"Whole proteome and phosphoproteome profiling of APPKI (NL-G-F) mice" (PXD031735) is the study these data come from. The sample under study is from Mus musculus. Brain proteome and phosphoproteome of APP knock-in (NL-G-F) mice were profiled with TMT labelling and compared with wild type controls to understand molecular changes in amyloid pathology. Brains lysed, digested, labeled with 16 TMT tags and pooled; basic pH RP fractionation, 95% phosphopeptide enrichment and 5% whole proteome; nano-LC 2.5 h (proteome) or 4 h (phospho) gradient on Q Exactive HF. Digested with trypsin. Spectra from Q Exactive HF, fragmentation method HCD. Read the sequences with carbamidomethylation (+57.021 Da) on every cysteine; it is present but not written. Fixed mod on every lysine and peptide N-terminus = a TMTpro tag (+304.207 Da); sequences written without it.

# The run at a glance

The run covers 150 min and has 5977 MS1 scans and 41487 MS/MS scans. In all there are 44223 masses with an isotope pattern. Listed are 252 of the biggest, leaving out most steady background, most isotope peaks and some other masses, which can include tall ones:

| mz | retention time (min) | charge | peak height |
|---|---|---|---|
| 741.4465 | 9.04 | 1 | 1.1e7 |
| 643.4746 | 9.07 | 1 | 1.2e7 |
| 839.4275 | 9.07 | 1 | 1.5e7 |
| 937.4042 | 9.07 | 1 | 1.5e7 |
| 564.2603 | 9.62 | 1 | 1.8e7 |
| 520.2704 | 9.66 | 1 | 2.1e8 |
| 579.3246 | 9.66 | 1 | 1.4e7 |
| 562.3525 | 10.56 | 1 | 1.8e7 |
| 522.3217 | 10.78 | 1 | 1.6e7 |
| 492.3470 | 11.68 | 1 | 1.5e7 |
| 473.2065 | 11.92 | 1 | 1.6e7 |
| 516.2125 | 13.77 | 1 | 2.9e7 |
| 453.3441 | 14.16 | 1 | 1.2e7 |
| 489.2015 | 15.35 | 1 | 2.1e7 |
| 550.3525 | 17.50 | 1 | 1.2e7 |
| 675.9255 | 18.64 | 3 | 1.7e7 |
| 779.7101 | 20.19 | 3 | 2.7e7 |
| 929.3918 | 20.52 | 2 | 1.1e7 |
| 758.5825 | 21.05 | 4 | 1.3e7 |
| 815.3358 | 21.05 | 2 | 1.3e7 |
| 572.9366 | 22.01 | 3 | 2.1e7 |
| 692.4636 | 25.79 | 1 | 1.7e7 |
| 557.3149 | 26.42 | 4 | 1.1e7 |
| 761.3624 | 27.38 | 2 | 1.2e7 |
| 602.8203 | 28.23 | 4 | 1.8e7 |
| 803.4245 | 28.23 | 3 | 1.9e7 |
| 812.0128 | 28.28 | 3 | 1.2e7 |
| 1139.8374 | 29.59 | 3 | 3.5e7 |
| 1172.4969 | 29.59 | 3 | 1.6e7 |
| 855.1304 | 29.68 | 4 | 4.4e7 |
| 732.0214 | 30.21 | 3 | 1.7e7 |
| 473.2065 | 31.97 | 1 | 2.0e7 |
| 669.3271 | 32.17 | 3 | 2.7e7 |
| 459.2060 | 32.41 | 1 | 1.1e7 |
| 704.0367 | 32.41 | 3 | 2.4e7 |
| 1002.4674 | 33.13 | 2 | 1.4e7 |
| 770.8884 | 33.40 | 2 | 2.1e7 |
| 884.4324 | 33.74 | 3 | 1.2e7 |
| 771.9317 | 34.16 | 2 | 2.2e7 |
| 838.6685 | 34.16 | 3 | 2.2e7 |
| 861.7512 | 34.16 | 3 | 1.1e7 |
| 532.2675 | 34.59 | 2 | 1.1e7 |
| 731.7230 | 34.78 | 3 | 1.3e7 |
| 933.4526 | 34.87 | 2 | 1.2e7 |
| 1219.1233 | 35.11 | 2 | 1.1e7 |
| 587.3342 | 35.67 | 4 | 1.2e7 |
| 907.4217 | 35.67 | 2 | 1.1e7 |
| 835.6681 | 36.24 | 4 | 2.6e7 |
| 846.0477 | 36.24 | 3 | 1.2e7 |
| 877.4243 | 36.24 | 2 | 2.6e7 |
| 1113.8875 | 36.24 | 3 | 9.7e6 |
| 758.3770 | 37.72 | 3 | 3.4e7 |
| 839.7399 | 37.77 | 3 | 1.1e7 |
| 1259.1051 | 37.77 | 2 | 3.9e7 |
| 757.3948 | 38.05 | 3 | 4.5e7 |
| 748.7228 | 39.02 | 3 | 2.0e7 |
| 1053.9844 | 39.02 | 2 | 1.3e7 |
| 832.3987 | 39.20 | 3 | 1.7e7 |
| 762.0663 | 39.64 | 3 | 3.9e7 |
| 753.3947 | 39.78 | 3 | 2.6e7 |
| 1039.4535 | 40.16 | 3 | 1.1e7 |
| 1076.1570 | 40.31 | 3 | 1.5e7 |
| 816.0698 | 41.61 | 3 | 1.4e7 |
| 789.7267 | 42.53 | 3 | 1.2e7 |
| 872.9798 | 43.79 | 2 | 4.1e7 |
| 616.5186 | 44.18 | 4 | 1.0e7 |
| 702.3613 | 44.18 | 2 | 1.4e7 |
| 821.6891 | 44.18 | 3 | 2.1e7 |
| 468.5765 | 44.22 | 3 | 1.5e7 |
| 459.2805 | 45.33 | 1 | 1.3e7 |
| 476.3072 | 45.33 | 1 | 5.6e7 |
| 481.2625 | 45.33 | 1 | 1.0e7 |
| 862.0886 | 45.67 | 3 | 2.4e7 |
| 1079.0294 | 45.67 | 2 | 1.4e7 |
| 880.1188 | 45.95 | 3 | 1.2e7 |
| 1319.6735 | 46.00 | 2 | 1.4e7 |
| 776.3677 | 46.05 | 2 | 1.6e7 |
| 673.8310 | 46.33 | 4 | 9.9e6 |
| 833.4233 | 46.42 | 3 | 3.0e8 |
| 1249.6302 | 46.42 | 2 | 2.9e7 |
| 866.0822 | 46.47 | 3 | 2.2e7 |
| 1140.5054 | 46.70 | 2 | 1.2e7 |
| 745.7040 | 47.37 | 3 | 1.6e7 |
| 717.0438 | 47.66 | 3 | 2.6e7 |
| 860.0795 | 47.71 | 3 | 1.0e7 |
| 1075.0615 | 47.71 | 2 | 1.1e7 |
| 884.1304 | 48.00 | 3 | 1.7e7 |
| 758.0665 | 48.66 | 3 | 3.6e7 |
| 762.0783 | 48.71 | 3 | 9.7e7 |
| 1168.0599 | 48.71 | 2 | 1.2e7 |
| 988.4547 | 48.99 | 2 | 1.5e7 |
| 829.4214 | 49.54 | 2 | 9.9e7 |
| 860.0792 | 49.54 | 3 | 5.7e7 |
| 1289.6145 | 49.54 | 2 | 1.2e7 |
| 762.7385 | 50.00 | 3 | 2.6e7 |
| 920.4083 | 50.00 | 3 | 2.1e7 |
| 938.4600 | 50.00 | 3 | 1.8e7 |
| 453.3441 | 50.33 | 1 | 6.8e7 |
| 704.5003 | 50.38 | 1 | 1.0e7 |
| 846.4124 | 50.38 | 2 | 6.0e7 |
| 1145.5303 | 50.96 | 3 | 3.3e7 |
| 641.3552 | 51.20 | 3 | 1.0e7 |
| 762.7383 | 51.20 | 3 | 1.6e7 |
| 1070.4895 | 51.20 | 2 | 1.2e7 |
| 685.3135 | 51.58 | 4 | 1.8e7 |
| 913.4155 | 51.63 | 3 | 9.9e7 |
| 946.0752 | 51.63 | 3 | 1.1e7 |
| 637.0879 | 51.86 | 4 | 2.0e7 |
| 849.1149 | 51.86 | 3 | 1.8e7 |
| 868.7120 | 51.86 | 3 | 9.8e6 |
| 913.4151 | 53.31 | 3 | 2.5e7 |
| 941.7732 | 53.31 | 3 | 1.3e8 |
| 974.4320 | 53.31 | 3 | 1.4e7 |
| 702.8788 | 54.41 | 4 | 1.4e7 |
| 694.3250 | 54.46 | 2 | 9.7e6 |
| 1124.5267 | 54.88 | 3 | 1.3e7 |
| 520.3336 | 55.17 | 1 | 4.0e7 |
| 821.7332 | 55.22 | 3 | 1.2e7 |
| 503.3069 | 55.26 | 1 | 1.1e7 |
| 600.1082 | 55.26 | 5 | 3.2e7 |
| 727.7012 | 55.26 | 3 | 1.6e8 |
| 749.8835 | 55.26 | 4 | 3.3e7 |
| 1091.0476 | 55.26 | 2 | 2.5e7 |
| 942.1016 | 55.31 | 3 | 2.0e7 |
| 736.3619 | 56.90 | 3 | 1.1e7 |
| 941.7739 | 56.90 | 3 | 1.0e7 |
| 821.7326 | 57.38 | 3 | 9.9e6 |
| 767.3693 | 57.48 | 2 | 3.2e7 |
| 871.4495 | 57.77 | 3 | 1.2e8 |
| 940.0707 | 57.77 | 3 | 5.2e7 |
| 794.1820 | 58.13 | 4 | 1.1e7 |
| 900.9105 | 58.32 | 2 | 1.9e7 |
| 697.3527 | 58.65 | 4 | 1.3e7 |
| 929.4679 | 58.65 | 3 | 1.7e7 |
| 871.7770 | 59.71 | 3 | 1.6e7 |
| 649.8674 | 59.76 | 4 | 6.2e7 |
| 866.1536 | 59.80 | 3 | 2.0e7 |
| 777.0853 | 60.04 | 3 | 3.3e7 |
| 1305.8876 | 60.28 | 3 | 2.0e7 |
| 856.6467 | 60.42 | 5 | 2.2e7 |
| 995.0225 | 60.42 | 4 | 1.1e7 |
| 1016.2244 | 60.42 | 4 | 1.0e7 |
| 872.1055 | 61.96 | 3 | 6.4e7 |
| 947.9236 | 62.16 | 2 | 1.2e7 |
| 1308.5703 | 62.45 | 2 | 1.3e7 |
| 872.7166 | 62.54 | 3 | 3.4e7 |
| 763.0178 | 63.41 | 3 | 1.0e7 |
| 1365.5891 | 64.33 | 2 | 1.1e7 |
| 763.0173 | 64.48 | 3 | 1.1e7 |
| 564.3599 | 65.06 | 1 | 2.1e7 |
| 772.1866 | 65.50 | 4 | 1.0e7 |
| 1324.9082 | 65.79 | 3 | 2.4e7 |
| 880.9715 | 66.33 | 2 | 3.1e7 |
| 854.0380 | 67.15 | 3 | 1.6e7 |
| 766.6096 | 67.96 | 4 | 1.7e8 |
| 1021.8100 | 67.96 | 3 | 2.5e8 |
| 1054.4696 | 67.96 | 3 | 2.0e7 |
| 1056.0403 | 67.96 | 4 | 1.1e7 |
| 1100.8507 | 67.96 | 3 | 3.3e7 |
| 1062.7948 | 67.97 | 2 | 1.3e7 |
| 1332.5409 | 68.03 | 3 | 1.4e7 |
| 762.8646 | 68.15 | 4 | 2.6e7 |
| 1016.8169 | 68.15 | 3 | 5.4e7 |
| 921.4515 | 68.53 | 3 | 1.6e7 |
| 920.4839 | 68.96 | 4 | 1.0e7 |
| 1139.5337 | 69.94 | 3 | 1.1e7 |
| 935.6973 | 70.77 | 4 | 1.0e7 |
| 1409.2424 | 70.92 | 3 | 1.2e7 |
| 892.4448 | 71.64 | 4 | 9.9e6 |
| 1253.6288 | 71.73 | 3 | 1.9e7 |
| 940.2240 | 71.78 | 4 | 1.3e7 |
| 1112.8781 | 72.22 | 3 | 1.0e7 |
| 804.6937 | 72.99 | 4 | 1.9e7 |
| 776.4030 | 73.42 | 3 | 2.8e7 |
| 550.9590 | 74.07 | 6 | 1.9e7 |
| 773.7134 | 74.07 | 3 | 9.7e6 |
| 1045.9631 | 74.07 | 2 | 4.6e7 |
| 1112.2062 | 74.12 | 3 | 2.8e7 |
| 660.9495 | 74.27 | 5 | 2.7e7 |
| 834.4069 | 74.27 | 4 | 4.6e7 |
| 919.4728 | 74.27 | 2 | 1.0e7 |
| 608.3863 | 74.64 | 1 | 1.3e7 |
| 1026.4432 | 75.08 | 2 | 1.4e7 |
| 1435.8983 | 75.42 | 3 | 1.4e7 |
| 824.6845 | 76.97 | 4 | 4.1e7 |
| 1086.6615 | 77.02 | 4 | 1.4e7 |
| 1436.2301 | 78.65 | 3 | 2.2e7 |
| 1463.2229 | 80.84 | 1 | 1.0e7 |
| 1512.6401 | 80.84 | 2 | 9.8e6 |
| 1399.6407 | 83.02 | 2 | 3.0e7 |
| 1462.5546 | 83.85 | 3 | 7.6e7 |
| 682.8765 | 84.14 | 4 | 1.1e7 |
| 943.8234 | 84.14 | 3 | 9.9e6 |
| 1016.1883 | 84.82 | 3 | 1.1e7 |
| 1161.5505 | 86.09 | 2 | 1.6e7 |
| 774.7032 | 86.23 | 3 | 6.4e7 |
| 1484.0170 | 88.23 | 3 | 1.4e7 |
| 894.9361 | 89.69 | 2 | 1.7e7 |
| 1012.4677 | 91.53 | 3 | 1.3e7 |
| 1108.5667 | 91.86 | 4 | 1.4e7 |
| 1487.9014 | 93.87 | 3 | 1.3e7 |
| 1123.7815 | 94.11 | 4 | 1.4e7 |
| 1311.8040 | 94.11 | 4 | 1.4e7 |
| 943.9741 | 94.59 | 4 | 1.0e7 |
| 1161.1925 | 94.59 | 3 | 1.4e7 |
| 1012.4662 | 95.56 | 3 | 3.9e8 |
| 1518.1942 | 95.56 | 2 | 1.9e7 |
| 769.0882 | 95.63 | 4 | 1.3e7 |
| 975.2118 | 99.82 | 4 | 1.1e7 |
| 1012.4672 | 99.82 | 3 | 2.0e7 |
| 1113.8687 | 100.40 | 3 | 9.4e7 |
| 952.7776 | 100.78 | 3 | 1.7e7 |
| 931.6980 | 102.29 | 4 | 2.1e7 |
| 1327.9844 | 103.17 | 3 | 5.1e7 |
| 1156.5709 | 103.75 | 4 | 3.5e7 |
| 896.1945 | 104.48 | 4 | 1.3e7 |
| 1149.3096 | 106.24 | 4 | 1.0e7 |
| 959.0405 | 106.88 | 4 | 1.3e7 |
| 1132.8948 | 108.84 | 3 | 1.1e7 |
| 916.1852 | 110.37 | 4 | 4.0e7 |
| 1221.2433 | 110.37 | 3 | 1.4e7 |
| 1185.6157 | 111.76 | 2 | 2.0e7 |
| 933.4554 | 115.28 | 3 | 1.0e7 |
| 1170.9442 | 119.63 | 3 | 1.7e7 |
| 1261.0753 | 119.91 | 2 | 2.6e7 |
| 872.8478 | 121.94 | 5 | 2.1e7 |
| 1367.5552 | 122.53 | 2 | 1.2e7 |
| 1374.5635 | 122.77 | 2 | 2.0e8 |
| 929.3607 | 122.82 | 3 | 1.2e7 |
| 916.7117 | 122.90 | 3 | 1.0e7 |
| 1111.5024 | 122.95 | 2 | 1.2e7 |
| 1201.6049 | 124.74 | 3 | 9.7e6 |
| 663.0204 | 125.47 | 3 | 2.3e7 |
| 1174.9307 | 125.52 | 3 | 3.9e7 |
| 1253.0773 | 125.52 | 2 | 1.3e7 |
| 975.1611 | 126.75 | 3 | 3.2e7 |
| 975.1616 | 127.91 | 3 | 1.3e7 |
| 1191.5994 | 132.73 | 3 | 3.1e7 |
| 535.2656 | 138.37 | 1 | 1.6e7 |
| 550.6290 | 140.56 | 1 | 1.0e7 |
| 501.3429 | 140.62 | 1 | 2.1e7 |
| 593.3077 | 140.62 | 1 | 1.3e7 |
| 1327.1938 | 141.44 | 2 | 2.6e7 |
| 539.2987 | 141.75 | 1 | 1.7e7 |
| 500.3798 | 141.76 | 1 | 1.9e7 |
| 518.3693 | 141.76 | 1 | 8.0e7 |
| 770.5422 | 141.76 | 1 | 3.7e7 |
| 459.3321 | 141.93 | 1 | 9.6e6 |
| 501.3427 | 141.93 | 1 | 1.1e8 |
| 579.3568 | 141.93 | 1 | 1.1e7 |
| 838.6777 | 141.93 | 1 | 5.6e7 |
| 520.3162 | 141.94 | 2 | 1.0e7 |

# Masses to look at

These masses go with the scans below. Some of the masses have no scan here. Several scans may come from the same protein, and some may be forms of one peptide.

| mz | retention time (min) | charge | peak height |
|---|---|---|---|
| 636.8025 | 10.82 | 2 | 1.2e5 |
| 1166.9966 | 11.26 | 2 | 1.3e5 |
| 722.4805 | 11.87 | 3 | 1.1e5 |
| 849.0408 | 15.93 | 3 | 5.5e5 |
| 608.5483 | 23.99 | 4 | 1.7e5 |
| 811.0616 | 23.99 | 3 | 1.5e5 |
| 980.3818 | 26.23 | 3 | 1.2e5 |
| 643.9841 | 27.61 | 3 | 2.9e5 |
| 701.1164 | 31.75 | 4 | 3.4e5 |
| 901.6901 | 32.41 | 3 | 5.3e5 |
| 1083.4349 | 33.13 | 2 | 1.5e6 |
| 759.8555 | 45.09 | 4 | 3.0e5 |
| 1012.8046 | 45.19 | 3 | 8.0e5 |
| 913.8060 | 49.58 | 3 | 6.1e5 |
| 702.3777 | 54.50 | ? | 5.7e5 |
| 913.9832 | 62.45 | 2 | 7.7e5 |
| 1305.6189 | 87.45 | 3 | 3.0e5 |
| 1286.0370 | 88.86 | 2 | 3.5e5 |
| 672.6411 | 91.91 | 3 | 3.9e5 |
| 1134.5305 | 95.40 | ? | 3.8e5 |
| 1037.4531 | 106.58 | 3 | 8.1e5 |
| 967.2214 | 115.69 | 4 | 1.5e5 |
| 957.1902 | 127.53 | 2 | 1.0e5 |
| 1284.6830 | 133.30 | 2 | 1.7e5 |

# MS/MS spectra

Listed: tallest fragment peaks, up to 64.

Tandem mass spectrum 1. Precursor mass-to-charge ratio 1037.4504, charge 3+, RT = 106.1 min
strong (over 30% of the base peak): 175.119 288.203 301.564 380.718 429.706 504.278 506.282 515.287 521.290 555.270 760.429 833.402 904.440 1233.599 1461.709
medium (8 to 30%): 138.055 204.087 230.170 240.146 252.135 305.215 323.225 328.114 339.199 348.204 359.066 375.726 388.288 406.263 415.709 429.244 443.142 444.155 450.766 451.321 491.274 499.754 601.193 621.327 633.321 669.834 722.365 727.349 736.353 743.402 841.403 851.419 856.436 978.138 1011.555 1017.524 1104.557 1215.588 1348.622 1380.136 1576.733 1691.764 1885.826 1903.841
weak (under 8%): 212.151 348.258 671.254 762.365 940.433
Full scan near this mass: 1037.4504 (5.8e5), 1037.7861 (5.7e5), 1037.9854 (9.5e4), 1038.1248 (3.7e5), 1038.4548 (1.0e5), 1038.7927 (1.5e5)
Hits:
#1 TDRT(+79.97)PAT(+79.97)PDDDLDESLAAEESELR, 0.99
Source protein: Janus kinase and microtubule interacting protein 2 (Jakmip2, D3YXK0)
Fragment ions: 175.119 y1, 288.203 y2, 504.278 y4, 633.321 y5, 762.365 y6, 833.402 y7, 904.440 y8, 1017.524 y9, 1104.557 y10, 1233.599 y11, 1348.622 y12, 1461.709 y13, 1576.733 y14, 1691.764 y15, 1903.841 y17, 406.263 b1, 521.290 b2, 339.199 b3^2, 429.706 b4^2, 1215.588 y11-18, 1885.826 y17-18, 760.429 b4-98, 380.718 b4-98^2, 429.244 b5-98^2, 555.270 b7-98^2, 328.114 int. PDD, 443.142 int. PDDD, 671.254 int. PDDDLD, 305.215 cleaved tag

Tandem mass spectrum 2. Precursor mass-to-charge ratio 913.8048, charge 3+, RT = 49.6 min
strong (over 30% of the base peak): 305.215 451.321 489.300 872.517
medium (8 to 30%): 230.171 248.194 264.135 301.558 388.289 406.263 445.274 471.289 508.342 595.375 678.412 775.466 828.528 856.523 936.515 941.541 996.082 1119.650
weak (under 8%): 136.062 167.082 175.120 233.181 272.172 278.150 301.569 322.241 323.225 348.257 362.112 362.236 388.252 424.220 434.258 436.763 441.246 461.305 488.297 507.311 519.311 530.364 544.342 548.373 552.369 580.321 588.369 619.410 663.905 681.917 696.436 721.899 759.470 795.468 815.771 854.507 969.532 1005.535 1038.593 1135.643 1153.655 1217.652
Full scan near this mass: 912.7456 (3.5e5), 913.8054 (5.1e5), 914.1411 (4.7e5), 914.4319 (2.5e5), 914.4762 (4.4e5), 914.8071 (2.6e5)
Hits:
#1 TTPPT(+79.97)QKPPS(+79.97)PPM(+15.99)SGK, 0.70
#2 TT(+79.97)PPTQKPPS(+79.97)PPM(+15.99)SGK, 0.25
Localization is not certain.
Source protein: Abl interactor 2 (Abi2, P62484)
Fragment ions under the best match: 451.321 y1, 508.342 y2, 595.375 y3, 936.515 y6, 406.263 b1, 507.311 b2, 721.899 b7^2, 678.412 y4-64, 775.466 y5-64, 872.517 y6-64, 1005.535 y7-98, 489.300 b2-18, 362.112 int. PPS(+79.97), 305.215 cleaved tag

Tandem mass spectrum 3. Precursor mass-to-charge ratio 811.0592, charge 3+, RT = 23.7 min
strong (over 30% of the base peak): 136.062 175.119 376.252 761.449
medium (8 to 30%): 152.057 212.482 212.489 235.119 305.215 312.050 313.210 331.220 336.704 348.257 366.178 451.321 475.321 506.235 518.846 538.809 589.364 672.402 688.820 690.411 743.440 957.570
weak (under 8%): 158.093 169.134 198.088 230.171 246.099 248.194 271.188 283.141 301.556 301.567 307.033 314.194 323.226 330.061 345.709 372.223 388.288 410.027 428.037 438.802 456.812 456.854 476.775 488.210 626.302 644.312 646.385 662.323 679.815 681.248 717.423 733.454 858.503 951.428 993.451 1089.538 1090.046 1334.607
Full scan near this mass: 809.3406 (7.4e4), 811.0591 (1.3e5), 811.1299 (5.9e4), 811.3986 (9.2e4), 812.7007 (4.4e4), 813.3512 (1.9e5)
Hits:
#1 AVNTAPVPGQT(+79.97)PHDESDRR, 0.98
Source protein: Isoform 4 of Synaptotagmin-7 (Syt7, Q9R0N7-4) (or a close relative)
Fragment ions: 175.119 y1, 331.220 y2, 662.323 y5, 506.235 y8^2, 376.252 b1, 475.321 b2, 589.364 b3, 690.411 b4, 761.449 b5, 858.503 b6, 957.570 b7, 158.093 y1-17, 313.210 y2-18, 314.194 y2-17, 644.312 y5-18, 688.820 y12-98^2, 672.402 b4-18, 743.440 b5-18, 348.257 a1, 733.454 a5, 283.141 int. PGQ, 488.210 int. ESDR, 681.248 int. PHDESD, 305.215 cleaved tag

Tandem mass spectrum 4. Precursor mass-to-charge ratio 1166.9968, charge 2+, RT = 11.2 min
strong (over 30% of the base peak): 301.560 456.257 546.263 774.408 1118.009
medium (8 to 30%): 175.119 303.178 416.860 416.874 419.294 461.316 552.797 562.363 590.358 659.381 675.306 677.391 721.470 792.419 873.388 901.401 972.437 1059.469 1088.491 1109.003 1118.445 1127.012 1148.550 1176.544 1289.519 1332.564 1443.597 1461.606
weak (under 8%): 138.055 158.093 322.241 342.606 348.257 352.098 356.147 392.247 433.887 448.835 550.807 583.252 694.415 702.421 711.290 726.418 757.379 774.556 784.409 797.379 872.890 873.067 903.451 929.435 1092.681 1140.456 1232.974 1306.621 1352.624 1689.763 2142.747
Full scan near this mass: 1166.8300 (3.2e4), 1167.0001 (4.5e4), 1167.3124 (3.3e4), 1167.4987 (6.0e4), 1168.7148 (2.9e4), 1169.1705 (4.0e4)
Hits:
#1 RES(+79.97)DESGESAPEEGGEGAR, 0.95
Source protein: Autophagy-related protein 9A (Atg9a, Q68FE2)
Fragment ions: 175.119 y1, 303.178 y3, 546.263 y6, 675.306 y7, 901.401 y9, 972.437 y10, 1059.469 y11, 1332.564 y14, 1461.606 y15, 461.316 b1, 590.358 b2, 158.093 y1-17, 1443.597 y15-18, 659.381 b3-98, 774.408 b4-98, 903.451 b5-98, 1176.544 b8-98, 1689.763 b13-98, 562.363 a2, 1118.009 parent-98^2, 356.147 int. PEE

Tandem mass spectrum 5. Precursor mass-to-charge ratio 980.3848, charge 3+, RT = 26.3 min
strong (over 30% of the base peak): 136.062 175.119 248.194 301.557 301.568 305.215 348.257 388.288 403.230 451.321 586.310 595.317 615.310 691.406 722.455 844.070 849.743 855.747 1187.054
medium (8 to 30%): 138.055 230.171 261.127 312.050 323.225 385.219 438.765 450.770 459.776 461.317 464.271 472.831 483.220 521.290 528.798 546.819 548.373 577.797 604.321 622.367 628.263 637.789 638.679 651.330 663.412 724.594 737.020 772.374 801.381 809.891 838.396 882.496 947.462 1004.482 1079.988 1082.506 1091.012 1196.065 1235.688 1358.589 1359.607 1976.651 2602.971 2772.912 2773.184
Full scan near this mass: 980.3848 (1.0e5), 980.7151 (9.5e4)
Hits: no peptide assigned

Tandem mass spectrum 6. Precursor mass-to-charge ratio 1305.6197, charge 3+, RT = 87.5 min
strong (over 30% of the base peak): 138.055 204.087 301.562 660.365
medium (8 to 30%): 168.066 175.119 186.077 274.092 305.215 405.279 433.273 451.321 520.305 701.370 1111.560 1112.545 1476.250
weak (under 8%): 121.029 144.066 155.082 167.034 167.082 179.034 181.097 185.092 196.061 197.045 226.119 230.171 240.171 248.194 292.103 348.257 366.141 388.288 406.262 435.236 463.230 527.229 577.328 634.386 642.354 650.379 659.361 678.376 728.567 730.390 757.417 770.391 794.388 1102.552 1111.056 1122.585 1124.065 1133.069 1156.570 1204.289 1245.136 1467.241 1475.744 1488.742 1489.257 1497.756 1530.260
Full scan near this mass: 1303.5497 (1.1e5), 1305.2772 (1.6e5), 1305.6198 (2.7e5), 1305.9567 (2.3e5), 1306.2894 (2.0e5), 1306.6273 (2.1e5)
Hits:
#1 QSGT(+79.97)PPGM(+15.99)GAPGIPGASIVGGAGGREPSTTS(+79.97)GGGQLNR as its M+1 isotope, 0.55
#2 QSGT(+79.97)PPGM(+15.99)GAPGIPGASIVGGAGGREPS(+79.97)TTSGGGQLNR as its M+1 isotope, 0.10
#3 QSGTPPGM(+15.99)GAPGIPGAS(+79.97)IVGGAGGREPSTTS(+79.97)GGGQLNR as its M+1 isotope, 0.05
#4 QSGT(+79.97)PPGM(+15.99)GAPGIPGASIVGGAGGREPSTT(+79.97)SGGGQLNR as its M+1 isotope, 0.05
Localization is not certain.
Source protein: RAB11-binding protein RELCH (Relch, Q148V7), if the peptide is right
Fragment ions under the best match: 175.119 y1, 701.370 y7, 433.273 b1, 520.305 b2, 577.328 b3, 770.391 y8-98, 1156.570 y12-98, 1133.069 y25-98^2, 660.365 b4-98, 757.417 b5-98, 405.279 a1, 226.119 int. GAP, 527.229 int. PPGM(+15.99)GA, 305.215 cleaved tag

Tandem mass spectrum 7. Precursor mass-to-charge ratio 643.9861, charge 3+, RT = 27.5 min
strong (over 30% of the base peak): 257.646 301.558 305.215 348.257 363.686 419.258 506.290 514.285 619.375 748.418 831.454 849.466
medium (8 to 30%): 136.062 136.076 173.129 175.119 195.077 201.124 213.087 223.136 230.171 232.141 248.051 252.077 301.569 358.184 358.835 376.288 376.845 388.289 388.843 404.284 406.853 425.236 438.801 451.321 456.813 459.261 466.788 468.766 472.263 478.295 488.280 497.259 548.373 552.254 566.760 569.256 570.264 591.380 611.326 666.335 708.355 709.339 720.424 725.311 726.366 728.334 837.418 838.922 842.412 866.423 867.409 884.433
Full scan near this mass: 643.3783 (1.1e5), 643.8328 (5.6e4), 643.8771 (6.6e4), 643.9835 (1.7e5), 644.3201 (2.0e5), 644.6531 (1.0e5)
Hits:
#1 NSLETVGTPDS(+79.97)GRGR, 0.99
Source protein: Isoform 4 of Synaptotagmin-7 (Syt7, Q9R0N7-4) (or a close relative)
Fragment ions: 175.119 y1, 232.141 y2, 223.136 y4^2, 419.258 b1, 506.290 b2, 619.375 b3, 748.418 b4, 849.466 b5, 514.285 y5-98, 257.646 y5-98^2, 726.366 y7-98, 363.686 y7-98^2, 884.433 y9-98, 488.280 b2-18, 831.454 b5-18, 478.295 a2, 591.380 a3, 720.424 a4, 611.326 parent-98^3, 173.129 int. SL-28, 201.124 int. SL, 213.087 int. PD, 305.215 cleaved tag

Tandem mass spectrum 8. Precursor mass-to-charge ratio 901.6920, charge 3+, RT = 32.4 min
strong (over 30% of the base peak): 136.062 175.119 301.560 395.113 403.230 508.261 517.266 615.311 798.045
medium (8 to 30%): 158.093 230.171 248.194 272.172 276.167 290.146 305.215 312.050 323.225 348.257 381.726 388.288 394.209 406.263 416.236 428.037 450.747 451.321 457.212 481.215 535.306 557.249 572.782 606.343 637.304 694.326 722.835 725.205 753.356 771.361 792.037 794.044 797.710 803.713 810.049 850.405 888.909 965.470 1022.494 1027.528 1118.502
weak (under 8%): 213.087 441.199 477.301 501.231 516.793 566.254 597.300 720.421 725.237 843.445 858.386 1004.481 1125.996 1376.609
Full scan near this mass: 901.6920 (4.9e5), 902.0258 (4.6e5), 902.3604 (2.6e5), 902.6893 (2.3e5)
Hits:
#1 TEARS(+79.97)S(+79.97)DEENGPPSS(+79.97)PDLDR, 0.85
#2 TEARS(+79.97)S(+79.97)DEENGPPS(+79.97)SPDLDR, 0.10
Localization is not certain.
Source protein: Proline-rich AKT1 substrate 1 (Akt1s1, Q9D1F4)
Fragment ions under the best match: 175.119 y1, 290.146 y2, 403.230 y3, 615.311 y5, 406.263 b1, 535.306 b2, 606.343 b3, 381.726 b4^2, 158.093 y1-17, 501.231 y4-17, 597.300 y5-18, 771.361 y7-98, 965.470 y9-98, 1022.494 y10-98, 416.236 b5-98^2, 557.249 b7-98^2, 441.199 int. PDLD, 305.215 cleaved tag

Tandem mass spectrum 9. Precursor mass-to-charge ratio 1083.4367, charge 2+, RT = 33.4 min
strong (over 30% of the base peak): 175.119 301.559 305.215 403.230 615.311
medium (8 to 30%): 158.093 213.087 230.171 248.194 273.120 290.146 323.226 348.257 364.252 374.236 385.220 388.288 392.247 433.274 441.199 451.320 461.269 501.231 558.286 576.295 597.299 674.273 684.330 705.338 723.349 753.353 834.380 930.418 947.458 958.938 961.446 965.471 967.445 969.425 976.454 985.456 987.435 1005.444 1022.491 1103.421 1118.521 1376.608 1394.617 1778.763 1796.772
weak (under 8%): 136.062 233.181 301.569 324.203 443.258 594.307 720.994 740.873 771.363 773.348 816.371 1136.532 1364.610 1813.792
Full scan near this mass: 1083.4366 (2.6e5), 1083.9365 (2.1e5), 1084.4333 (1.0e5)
Relative to scan 8, the neutral mass is about 537.20 Da lighter. The peaks in common include scan 8's y1, y2, y3 and y5.
Hits:
#1 SS(+79.97)DEENGPPSS(+79.97)PDLDR, 0.85
#2 S(+79.97)SDEENGPPSS(+79.97)PDLDR, 0.10
Localization is not certain.
Source protein: Proline-rich AKT1 substrate 1 (Akt1s1, Q9D1F4)
Fragment ions under the best match: 175.119 y1, 290.146 y2, 403.230 y3, 615.311 y5, 392.247 b1, 674.273 b3, 1103.421 b7, 158.093 y1-17, 273.120 y2-17, 385.220 y3-18, 501.231 y4-17, 597.299 y5-18, 684.330 y6-98, 771.363 y7-98, 965.471 y9-98, 1022.491 y10-98, 1136.532 y11-98, 1394.617 y13-98, 461.269 b2-98, 576.295 b3-98, 705.338 b4-98, 834.380 b5-98, 1005.444 b7-98, 364.252 a1, 213.087 int. PD, 441.199 int. PDLD, 305.215 cleaved tag

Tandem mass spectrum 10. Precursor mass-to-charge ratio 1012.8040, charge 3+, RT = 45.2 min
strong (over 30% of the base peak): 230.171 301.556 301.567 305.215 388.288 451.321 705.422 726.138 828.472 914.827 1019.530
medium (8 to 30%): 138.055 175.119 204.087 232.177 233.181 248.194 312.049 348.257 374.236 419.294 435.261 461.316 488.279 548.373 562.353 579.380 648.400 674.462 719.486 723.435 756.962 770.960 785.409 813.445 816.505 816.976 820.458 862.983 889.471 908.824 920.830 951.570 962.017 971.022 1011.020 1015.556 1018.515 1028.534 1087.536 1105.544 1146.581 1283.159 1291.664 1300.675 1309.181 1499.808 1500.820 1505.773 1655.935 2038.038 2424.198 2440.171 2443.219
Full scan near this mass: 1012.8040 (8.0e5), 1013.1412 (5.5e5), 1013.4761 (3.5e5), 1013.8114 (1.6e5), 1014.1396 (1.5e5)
Hits:
#1 RQINYKEDS(+79.97)ES(+79.97)DGS(+79.97)QK, 0.99
Source protein: Remodeling and spacing factor 1 (Rsf1, E9PWW9)
Fragment ions: 451.321 y1, 579.380 y2, 461.316 b1, 816.505 b4, 770.960 b7^2, 1655.935 b8, 828.472 b8^2, 562.353 y2-17, 648.400 y3-98, 705.422 y4-98, 862.983 b9-98^2, 674.462 a3, 305.215 cleaved tag

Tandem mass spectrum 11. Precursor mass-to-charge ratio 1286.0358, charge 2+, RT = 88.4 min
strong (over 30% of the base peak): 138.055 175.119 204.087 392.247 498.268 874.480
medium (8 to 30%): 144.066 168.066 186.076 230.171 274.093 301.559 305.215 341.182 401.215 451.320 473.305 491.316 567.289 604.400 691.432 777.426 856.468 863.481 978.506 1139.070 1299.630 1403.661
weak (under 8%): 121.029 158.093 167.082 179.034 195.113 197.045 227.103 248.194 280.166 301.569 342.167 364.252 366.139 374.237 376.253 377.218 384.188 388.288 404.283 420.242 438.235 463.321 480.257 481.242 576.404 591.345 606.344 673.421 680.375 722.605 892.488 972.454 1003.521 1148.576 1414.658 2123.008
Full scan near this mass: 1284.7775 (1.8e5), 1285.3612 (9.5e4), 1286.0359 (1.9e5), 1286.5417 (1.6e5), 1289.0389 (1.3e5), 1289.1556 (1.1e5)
Hits:
#1 SVLSGDDS(+79.97)TGS(+79.97)EPPLS(+79.97)PPER, 0.60
#2 SVLSGDDST(+79.97)GS(+79.97)EPPLS(+79.97)PPER, 0.30
#3 SVLSGDDS(+79.97)T(+79.97)GSEPPLS(+79.97)PPER, 0.05
Localization is not certain.
Source protein: Voltage-gated potassium channel KCNC2 (Kcnc2, Q14B80)
Fragment ions under the best match: 175.119 y1, 401.215 y3, 498.268 y4, 972.454 y8, 392.247 b1, 491.316 b2, 604.400 b3, 691.432 b4, 863.481 b6, 978.506 b7, 158.093 y1-17, 384.188 y3-17, 480.257 y4-18, 481.242 y4-17, 567.289 y5-98, 680.375 y6-98, 777.426 y7-98, 874.480 y8-98, 1003.521 y9-98, 473.305 b2-18, 673.421 b4-18, 1148.576 b9-98, 364.252 a1, 463.321 a2, 576.404 a3, 195.113 int. PP, 227.103 int. EP, 305.215 cleaved tag

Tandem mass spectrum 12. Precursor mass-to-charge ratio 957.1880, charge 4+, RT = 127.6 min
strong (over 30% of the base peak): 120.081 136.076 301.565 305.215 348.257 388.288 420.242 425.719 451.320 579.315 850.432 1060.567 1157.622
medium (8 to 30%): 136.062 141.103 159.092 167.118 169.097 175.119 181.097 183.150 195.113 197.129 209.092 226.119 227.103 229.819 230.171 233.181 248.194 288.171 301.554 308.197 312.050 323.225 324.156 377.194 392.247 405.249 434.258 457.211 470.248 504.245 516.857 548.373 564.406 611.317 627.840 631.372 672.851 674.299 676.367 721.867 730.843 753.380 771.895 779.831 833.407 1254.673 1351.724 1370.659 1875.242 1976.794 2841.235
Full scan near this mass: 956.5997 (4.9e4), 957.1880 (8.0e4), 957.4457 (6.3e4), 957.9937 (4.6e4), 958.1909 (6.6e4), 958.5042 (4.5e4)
Hits:
#1 GS(+79.97)SIHS(+79.97)GPEELPT(+79.97)PPEPAFPPPPLPPWASHR, 0.45
#2 GSS(+79.97)IHS(+79.97)GPEELPT(+79.97)PPEPAFPPPPLPPWASHR, 0.40
Localization is not certain.
Source protein: Rab11 family-interacting protein 5 (Rab11fip5, Q6ZQ33)
Fragment ions under the best match: 175.119 y1, 470.248 y4, 753.380 y6, 377.194 y6^2, 850.432 y7, 425.719 y7^2, 1060.567 y9, 1157.622 y10, 579.315 y10^2, 1254.673 y11, 627.840 y11^2, 1351.724 y12, 676.367 y12^2, 779.831 b11^2, 833.407 y7-17, 631.372 b4-98, 674.299 b10-98^2, 730.843 b11-98^2, 308.197 int. PPL, 324.156 int. PPE, 405.249 int. PPPL, 120.081 imm(F), 159.092 imm(W), 305.215 cleaved tag

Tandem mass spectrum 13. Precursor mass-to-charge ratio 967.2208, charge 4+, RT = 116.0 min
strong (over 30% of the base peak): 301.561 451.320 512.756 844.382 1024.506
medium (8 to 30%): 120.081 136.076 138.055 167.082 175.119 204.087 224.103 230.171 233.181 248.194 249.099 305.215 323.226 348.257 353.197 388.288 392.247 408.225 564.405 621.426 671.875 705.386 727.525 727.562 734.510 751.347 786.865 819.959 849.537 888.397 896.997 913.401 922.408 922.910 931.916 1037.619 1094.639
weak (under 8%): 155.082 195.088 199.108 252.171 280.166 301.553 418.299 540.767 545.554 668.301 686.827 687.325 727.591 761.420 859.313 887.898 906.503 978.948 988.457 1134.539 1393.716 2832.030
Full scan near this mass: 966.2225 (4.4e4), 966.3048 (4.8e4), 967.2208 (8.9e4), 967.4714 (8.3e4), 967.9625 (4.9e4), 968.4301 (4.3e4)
Hits:
#1 REDGFDFSNEADSSIPGS(+79.97)PIQHGSTDLGIK as its M+1 isotope, 0.50
#2 REDGFDFSNEADSS(+79.97)IPGSPIQHGSTDLGIK as its M+1 isotope, 0.40
#3 REDGFDFSNEADSS(+79.97)IPGSPIQ(+0.98)HGSTDLGIK, 0.05
Source protein: Isoform 2 of Hyccin 2 (Hycc2, Q8C729-2)
Fragment ions under the best match: 451.320 y1, 564.405 y2, 621.426 y3, 734.510 y4, 849.537 y5, 1037.619 y7, 1094.639 y8, 705.386 b3, 353.197 b3^2, 1024.506 b6, 512.756 b6^2, 686.827 b9^2, 751.347 b10^2, 786.865 b11^2, 844.382 b12^2, 887.898 b13^2, 671.875 y10-17^2, 819.959 y13-98^2, 896.997 y15-98^2, 922.408 b14-18^2, 978.948 b15-18^2, 155.082 int. PG, 195.088 int. HG, 120.081 imm(F), 305.215 cleaved tag, 687.325 b9^2 M+1, 888.397 b13^2 M+1, 922.910 b14-18^2 M+1

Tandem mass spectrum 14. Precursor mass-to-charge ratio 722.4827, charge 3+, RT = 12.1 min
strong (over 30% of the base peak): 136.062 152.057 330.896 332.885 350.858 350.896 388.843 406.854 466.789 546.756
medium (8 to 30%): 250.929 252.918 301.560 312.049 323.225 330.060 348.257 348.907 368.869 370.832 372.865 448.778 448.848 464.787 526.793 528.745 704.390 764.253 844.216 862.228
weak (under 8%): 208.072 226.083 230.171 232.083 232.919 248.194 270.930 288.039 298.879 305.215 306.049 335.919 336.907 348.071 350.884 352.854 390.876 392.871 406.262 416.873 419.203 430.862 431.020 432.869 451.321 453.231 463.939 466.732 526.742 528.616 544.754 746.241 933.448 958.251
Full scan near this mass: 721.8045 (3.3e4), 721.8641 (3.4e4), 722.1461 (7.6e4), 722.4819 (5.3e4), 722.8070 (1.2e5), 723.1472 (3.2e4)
Hits: unassigned

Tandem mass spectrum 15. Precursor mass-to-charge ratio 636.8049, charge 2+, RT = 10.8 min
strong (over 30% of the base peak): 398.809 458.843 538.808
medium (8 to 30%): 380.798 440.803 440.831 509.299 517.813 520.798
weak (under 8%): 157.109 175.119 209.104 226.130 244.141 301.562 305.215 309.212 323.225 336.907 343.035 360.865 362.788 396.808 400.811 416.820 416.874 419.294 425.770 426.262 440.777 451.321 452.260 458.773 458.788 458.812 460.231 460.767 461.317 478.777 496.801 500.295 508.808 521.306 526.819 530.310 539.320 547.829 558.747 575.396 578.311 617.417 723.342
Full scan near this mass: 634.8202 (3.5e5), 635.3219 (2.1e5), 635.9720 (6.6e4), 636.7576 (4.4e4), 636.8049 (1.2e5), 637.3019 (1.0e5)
Hits: unassigned

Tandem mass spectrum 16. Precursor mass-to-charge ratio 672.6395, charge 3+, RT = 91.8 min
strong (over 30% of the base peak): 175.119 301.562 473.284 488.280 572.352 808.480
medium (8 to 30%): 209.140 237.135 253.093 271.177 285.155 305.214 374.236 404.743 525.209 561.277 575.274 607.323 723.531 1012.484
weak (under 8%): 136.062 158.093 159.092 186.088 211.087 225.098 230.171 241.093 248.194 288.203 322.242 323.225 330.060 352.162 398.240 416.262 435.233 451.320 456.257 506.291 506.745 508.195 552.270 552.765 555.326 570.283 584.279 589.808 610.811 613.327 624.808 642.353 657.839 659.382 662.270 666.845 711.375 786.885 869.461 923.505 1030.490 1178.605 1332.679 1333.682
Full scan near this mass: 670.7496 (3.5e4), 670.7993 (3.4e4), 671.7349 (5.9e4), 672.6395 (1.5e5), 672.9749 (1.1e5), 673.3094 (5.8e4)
Hits:
#1 S(+79.97)NPGS(+79.97)WDHVVGQIR, 0.99
Source protein: Isoform 4 of Synaptotagmin-7 (Syt7, Q9R0N7-4) (or a close relative)
Fragment ions: 175.119 y1, 288.203 y2, 416.262 y3, 473.284 y4, 572.352 y5, 808.480 y7, 404.743 y7^2, 923.505 y8, 158.093 y1-17, 271.177 y2-17, 456.257 y4-17, 555.326 y5-17, 1178.605 y10-98, 589.808 y10-98^2, 1332.679 y12-98, 666.845 y12-98^2, 488.280 b2-98, 642.353 b4-98, 186.088 int. GQ, 209.140 int. HV-28, 225.098 int. DH-28, 237.135 int. HV, 253.093 int. DH, 285.155 int. VGQ, 352.162 int. DHV, 398.240 int. VGQI, 159.092 imm(W), 305.214 cleaved tag, 1333.682 y12-98 M+1

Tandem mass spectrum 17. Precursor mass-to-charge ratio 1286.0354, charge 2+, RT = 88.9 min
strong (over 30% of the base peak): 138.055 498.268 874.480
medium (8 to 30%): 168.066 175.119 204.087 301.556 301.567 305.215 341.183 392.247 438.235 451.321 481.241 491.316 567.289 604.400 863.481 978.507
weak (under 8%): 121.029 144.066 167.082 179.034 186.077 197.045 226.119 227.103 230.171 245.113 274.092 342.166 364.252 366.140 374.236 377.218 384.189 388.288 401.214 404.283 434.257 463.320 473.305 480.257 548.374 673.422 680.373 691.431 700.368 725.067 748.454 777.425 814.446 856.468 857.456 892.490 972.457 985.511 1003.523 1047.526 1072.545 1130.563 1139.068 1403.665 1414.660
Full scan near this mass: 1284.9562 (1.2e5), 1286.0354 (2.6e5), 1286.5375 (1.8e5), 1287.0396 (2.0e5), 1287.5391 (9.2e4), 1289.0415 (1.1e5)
Hits:
#1 SVLSGDDS(+79.97)TGS(+79.97)EPPLS(+79.97)PPER, 0.50
#2 SVLSGDDS(+79.97)T(+79.97)GSEPPLS(+79.97)PPER, 0.40
#3 SVLSGDDST(+79.97)GS(+79.97)EPPLS(+79.97)PPER, 0.05
Localization is not certain.
Source protein: Voltage-gated potassium channel KCNC2 (Kcnc2, Q14B80)
Fragment ions under the best match: 175.119 y1, 401.214 y3, 498.268 y4, 972.457 y8, 392.247 b1, 491.316 b2, 604.400 b3, 691.431 b4, 748.454 b5, 863.481 b6, 978.507 b7, 384.189 y3-17, 480.257 y4-18, 481.241 y4-17, 567.289 y5-98, 680.373 y6-98, 777.425 y7-98, 874.480 y8-98, 1003.523 y9-98, 473.305 b2-18, 673.422 b4-18, 1047.526 b8-98, 364.252 a1, 463.320 a2, 227.103 int. EP, 305.215 cleaved tag

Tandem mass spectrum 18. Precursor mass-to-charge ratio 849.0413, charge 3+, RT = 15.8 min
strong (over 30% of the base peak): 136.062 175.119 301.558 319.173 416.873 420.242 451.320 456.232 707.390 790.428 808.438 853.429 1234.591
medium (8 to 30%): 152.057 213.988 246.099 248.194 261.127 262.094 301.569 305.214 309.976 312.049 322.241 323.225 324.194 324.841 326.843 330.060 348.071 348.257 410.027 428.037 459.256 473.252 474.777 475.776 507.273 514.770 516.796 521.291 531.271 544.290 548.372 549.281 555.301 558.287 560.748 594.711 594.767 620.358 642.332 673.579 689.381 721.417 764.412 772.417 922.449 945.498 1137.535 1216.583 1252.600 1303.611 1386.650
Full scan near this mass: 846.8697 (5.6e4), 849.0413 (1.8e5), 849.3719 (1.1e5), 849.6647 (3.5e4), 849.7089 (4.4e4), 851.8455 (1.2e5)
Hits:
#1 DSLSTHT(+79.97)SPSQS(+79.97)PNSVHGSR, 0.85
#2 DSLSTHTS(+79.97)PSQS(+79.97)PNSVHGSR, 0.15
Localization is not certain.
Source protein: Rabenosyn-5 (Rbsn, Q80Y56)
Fragment ions under the best match: 175.119 y1, 319.173 y3, 456.232 y4, 555.301 y5, 642.332 y6, 853.429 y8, 420.242 b1, 507.273 b2, 620.358 b3, 707.390 b4, 808.438 b5, 945.498 b6, 473.252 b6^2, 922.449 y9-98, 1137.535 y11-98, 1234.591 y12-98, 689.381 b4-18, 790.428 b5-18, 514.770 b7-98^2, 558.287 b8-98^2, 305.214 cleaved tag

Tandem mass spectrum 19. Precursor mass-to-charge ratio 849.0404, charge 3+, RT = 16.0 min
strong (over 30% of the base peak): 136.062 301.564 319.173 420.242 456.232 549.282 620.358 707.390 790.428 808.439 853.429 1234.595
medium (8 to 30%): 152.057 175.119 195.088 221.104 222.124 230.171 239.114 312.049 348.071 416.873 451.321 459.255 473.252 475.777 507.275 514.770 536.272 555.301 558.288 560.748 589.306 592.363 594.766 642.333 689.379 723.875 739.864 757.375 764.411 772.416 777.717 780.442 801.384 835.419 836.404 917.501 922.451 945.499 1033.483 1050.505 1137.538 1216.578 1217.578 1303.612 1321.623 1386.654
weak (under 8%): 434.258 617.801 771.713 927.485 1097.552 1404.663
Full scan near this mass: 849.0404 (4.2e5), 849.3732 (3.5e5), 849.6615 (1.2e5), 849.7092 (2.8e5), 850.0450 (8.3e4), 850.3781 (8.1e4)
The same precursor as scan 18 and at about the same time. Recurring here: scan 18's b6, b6^2, y1, y3, y4, y5, y6 and y8.
Hits:
#1 DSLSTHT(+79.97)SPSQS(+79.97)PNSVHGSR, 0.85
#2 DSLSTHTS(+79.97)PSQS(+79.97)PNSVHGSR, 0.10
Localization is not certain.
Source protein: Rabenosyn-5 (Rbsn, Q80Y56)
Fragment ions under the best match: 175.119 y1, 319.173 y3, 456.232 y4, 555.301 y5, 642.333 y6, 853.429 y8, 420.242 b1, 507.275 b2, 620.358 b3, 707.390 b4, 808.439 b5, 945.499 b6, 473.252 b6^2, 835.419 y8-18, 836.404 y8-17, 922.451 y9-98, 1050.505 y10-98, 1137.538 y11-98, 1234.595 y12-98, 617.801 y12-98^2, 1321.623 y13-98, 689.379 b4-18, 790.428 b5-18, 927.485 b6-18, 514.770 b7-98^2, 558.288 b8-98^2, 592.363 a3, 780.442 a5, 917.501 a6, 195.088 int. HG, 221.104 int. TH-18, 239.114 int. TH

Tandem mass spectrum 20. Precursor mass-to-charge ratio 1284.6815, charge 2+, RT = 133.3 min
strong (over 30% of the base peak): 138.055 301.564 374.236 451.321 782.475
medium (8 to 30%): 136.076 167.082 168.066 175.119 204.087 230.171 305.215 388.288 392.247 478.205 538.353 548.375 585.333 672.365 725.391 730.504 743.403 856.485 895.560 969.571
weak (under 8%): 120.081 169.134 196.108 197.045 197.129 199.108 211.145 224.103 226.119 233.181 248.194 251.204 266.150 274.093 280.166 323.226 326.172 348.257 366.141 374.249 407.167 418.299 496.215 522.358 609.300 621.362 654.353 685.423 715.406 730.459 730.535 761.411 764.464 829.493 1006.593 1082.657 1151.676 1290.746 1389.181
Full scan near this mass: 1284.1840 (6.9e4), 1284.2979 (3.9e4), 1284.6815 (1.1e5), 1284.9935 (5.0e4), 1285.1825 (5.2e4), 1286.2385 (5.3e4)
Hits:
#1 S(+79.97)PNSAILLS(+79.97)PVEIPFSK as its M+1 isotope, 0.95
Source protein: Syntabulin (Sybu, Q8BHS8)
Fragment ions: 451.321 y1, 538.353 y2, 685.423 y3, 782.475 y4, 895.560 y5, 764.464 y4-18, 1006.593 y6-18, 585.333 b3-98, 672.365 b4-98, 743.403 b5-98, 856.485 b6-98, 969.571 b7-98, 1082.657 b8-98, 326.172 int. PVE, 120.081 imm(F), 305.215 cleaved tag

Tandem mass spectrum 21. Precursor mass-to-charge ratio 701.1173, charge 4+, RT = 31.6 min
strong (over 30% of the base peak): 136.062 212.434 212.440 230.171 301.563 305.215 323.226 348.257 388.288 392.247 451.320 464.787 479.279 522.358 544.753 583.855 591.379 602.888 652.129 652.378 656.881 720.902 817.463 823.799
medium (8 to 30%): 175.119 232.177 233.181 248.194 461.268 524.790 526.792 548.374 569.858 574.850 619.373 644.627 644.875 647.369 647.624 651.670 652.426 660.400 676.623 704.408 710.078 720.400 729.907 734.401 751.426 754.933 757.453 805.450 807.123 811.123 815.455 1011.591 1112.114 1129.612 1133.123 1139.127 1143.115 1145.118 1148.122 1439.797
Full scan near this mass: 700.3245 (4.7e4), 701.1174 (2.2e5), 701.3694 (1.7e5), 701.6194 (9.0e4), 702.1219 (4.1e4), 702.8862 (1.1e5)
Hits:
#1 SSPASKPGSTPSRPS(+79.97)S(+79.97)AK, 0.55
#2 SSPASKPGSTPS(+79.97)RPSS(+79.97)AK, 0.25
#3 SSPASKPGST(+79.97)PSRPSS(+79.97)AK, 0.10
Localization is not certain.
Source protein: Microtubule-associated protein RP/EB family member 2 (Mapre2, Q8R001)
Fragment ions under the best match: 451.320 y1, 522.358 y2, 392.247 b1, 479.279 b2, 647.369 b4, 734.401 b5, 583.855 b6^2, 704.408 b9^2, 754.933 b10^2, 591.379 y3-98, 461.268 b2-18, 574.850 b6-18^2, 652.378 b8-17^2, 619.373 a4, 676.623 parent-98^4, 305.215 cleaved tag

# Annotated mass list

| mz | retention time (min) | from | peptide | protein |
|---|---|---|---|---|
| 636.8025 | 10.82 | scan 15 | not assigned | - |
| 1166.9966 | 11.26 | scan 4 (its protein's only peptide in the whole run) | RES(+79.97)DESGESAPEEGGEGAR | Atg9a (rests on one peptide) |
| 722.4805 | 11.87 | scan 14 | not assigned | - |
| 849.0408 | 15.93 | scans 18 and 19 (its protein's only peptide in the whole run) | DSLSTHT(+79.97)SPSQS(+79.97)PNSVHGSR (site uncertain) | Rbsn (rests on one peptide) |
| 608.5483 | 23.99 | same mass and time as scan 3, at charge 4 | AVNTAPVPGQT(+79.97)PHDESDRR | Syt7 (or a close relative) |
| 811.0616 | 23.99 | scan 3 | AVNTAPVPGQT(+79.97)PHDESDRR | Syt7 (or a close relative) |
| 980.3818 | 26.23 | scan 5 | not assigned | - |
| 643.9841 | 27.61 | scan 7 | NSLETVGTPDS(+79.97)GRGR | Syt7 (or a close relative) |
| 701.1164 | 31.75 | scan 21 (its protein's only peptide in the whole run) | SSPASKPGSTPSRPS(+79.97)S(+79.97)AK (site uncertain) | Mapre2 (rests on one peptide) |
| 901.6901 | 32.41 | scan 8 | TEARS(+79.97)S(+79.97)DEENGPPSS(+79.97)PDLDR (site uncertain) | Akt1s1 |
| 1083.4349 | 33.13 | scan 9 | SS(+79.97)DEENGPPSS(+79.97)PDLDR (site uncertain) | Akt1s1 |
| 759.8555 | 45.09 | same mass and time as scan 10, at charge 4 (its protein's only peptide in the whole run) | RQINYKEDS(+79.97)ES(+79.97)DGS(+79.97)QK | Rsf1 (rests on one peptide) |
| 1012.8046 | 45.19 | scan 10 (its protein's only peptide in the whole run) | RQINYKEDS(+79.97)ES(+79.97)DGS(+79.97)QK | Rsf1 (rests on one peptide) |
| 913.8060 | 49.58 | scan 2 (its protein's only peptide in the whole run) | TTPPT(+79.97)QKPPS(+79.97)PPM(+15.99)SGK (site uncertain) | Abi2 (rests on one peptide) |
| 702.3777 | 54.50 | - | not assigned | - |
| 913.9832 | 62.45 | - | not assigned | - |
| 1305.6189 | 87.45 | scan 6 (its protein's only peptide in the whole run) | QSGT(+79.97)PPGM(+15.99)GAPGIPGASIVGGAGGREPSTTS(+79.97)GGGQLNR as its M+1 isotope (uncertain) | Relch, if the peptide is right (rests on one peptide) |
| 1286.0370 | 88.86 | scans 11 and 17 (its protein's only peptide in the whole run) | SVLSGDDS(+79.97)TGS(+79.97)EPPLS(+79.97)PPER (site uncertain) | Kcnc2 (rests on one peptide) |
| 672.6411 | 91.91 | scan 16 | S(+79.97)NPGS(+79.97)WDHVVGQIR | Syt7 (or a close relative) |
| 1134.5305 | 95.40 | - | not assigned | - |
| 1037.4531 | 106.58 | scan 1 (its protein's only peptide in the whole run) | TDRT(+79.97)PAT(+79.97)PDDDLDESLAAEESELR | Jakmip2 (rests on one peptide) |
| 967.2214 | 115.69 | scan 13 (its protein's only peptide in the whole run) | REDGFDFSNEADSSIPGS(+79.97)PIQHGSTDLGIK as its M+1 isotope (modification uncertain) | Hycc2 (rests on one peptide) |
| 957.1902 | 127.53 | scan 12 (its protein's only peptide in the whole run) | GS(+79.97)SIHS(+79.97)GPEELPT(+79.97)PPEPAFPPPPLPPWASHR (site uncertain) | Rab11fip5 (rests on one peptide) |
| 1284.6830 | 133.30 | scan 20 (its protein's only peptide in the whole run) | S(+79.97)PNSAILLS(+79.97)PVEIPFSK as its M+1 isotope | Sybu (rests on one peptide) |

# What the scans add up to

- Scans 3, 7 and 16: 3 peptides of Isoform 4 of Synaptotagmin-7 (Syt7, Q9R0N7-4). These scans cover residues 51-65, 172-185 and 243-261 of its 567 residues. Each could also come from a close relative.
- Scans 8 and 9: 2 peptides of Proline-rich AKT1 substrate 1 (Akt1s1, Q9D1F4). These scans cover residues 199-218 of its 257 residues.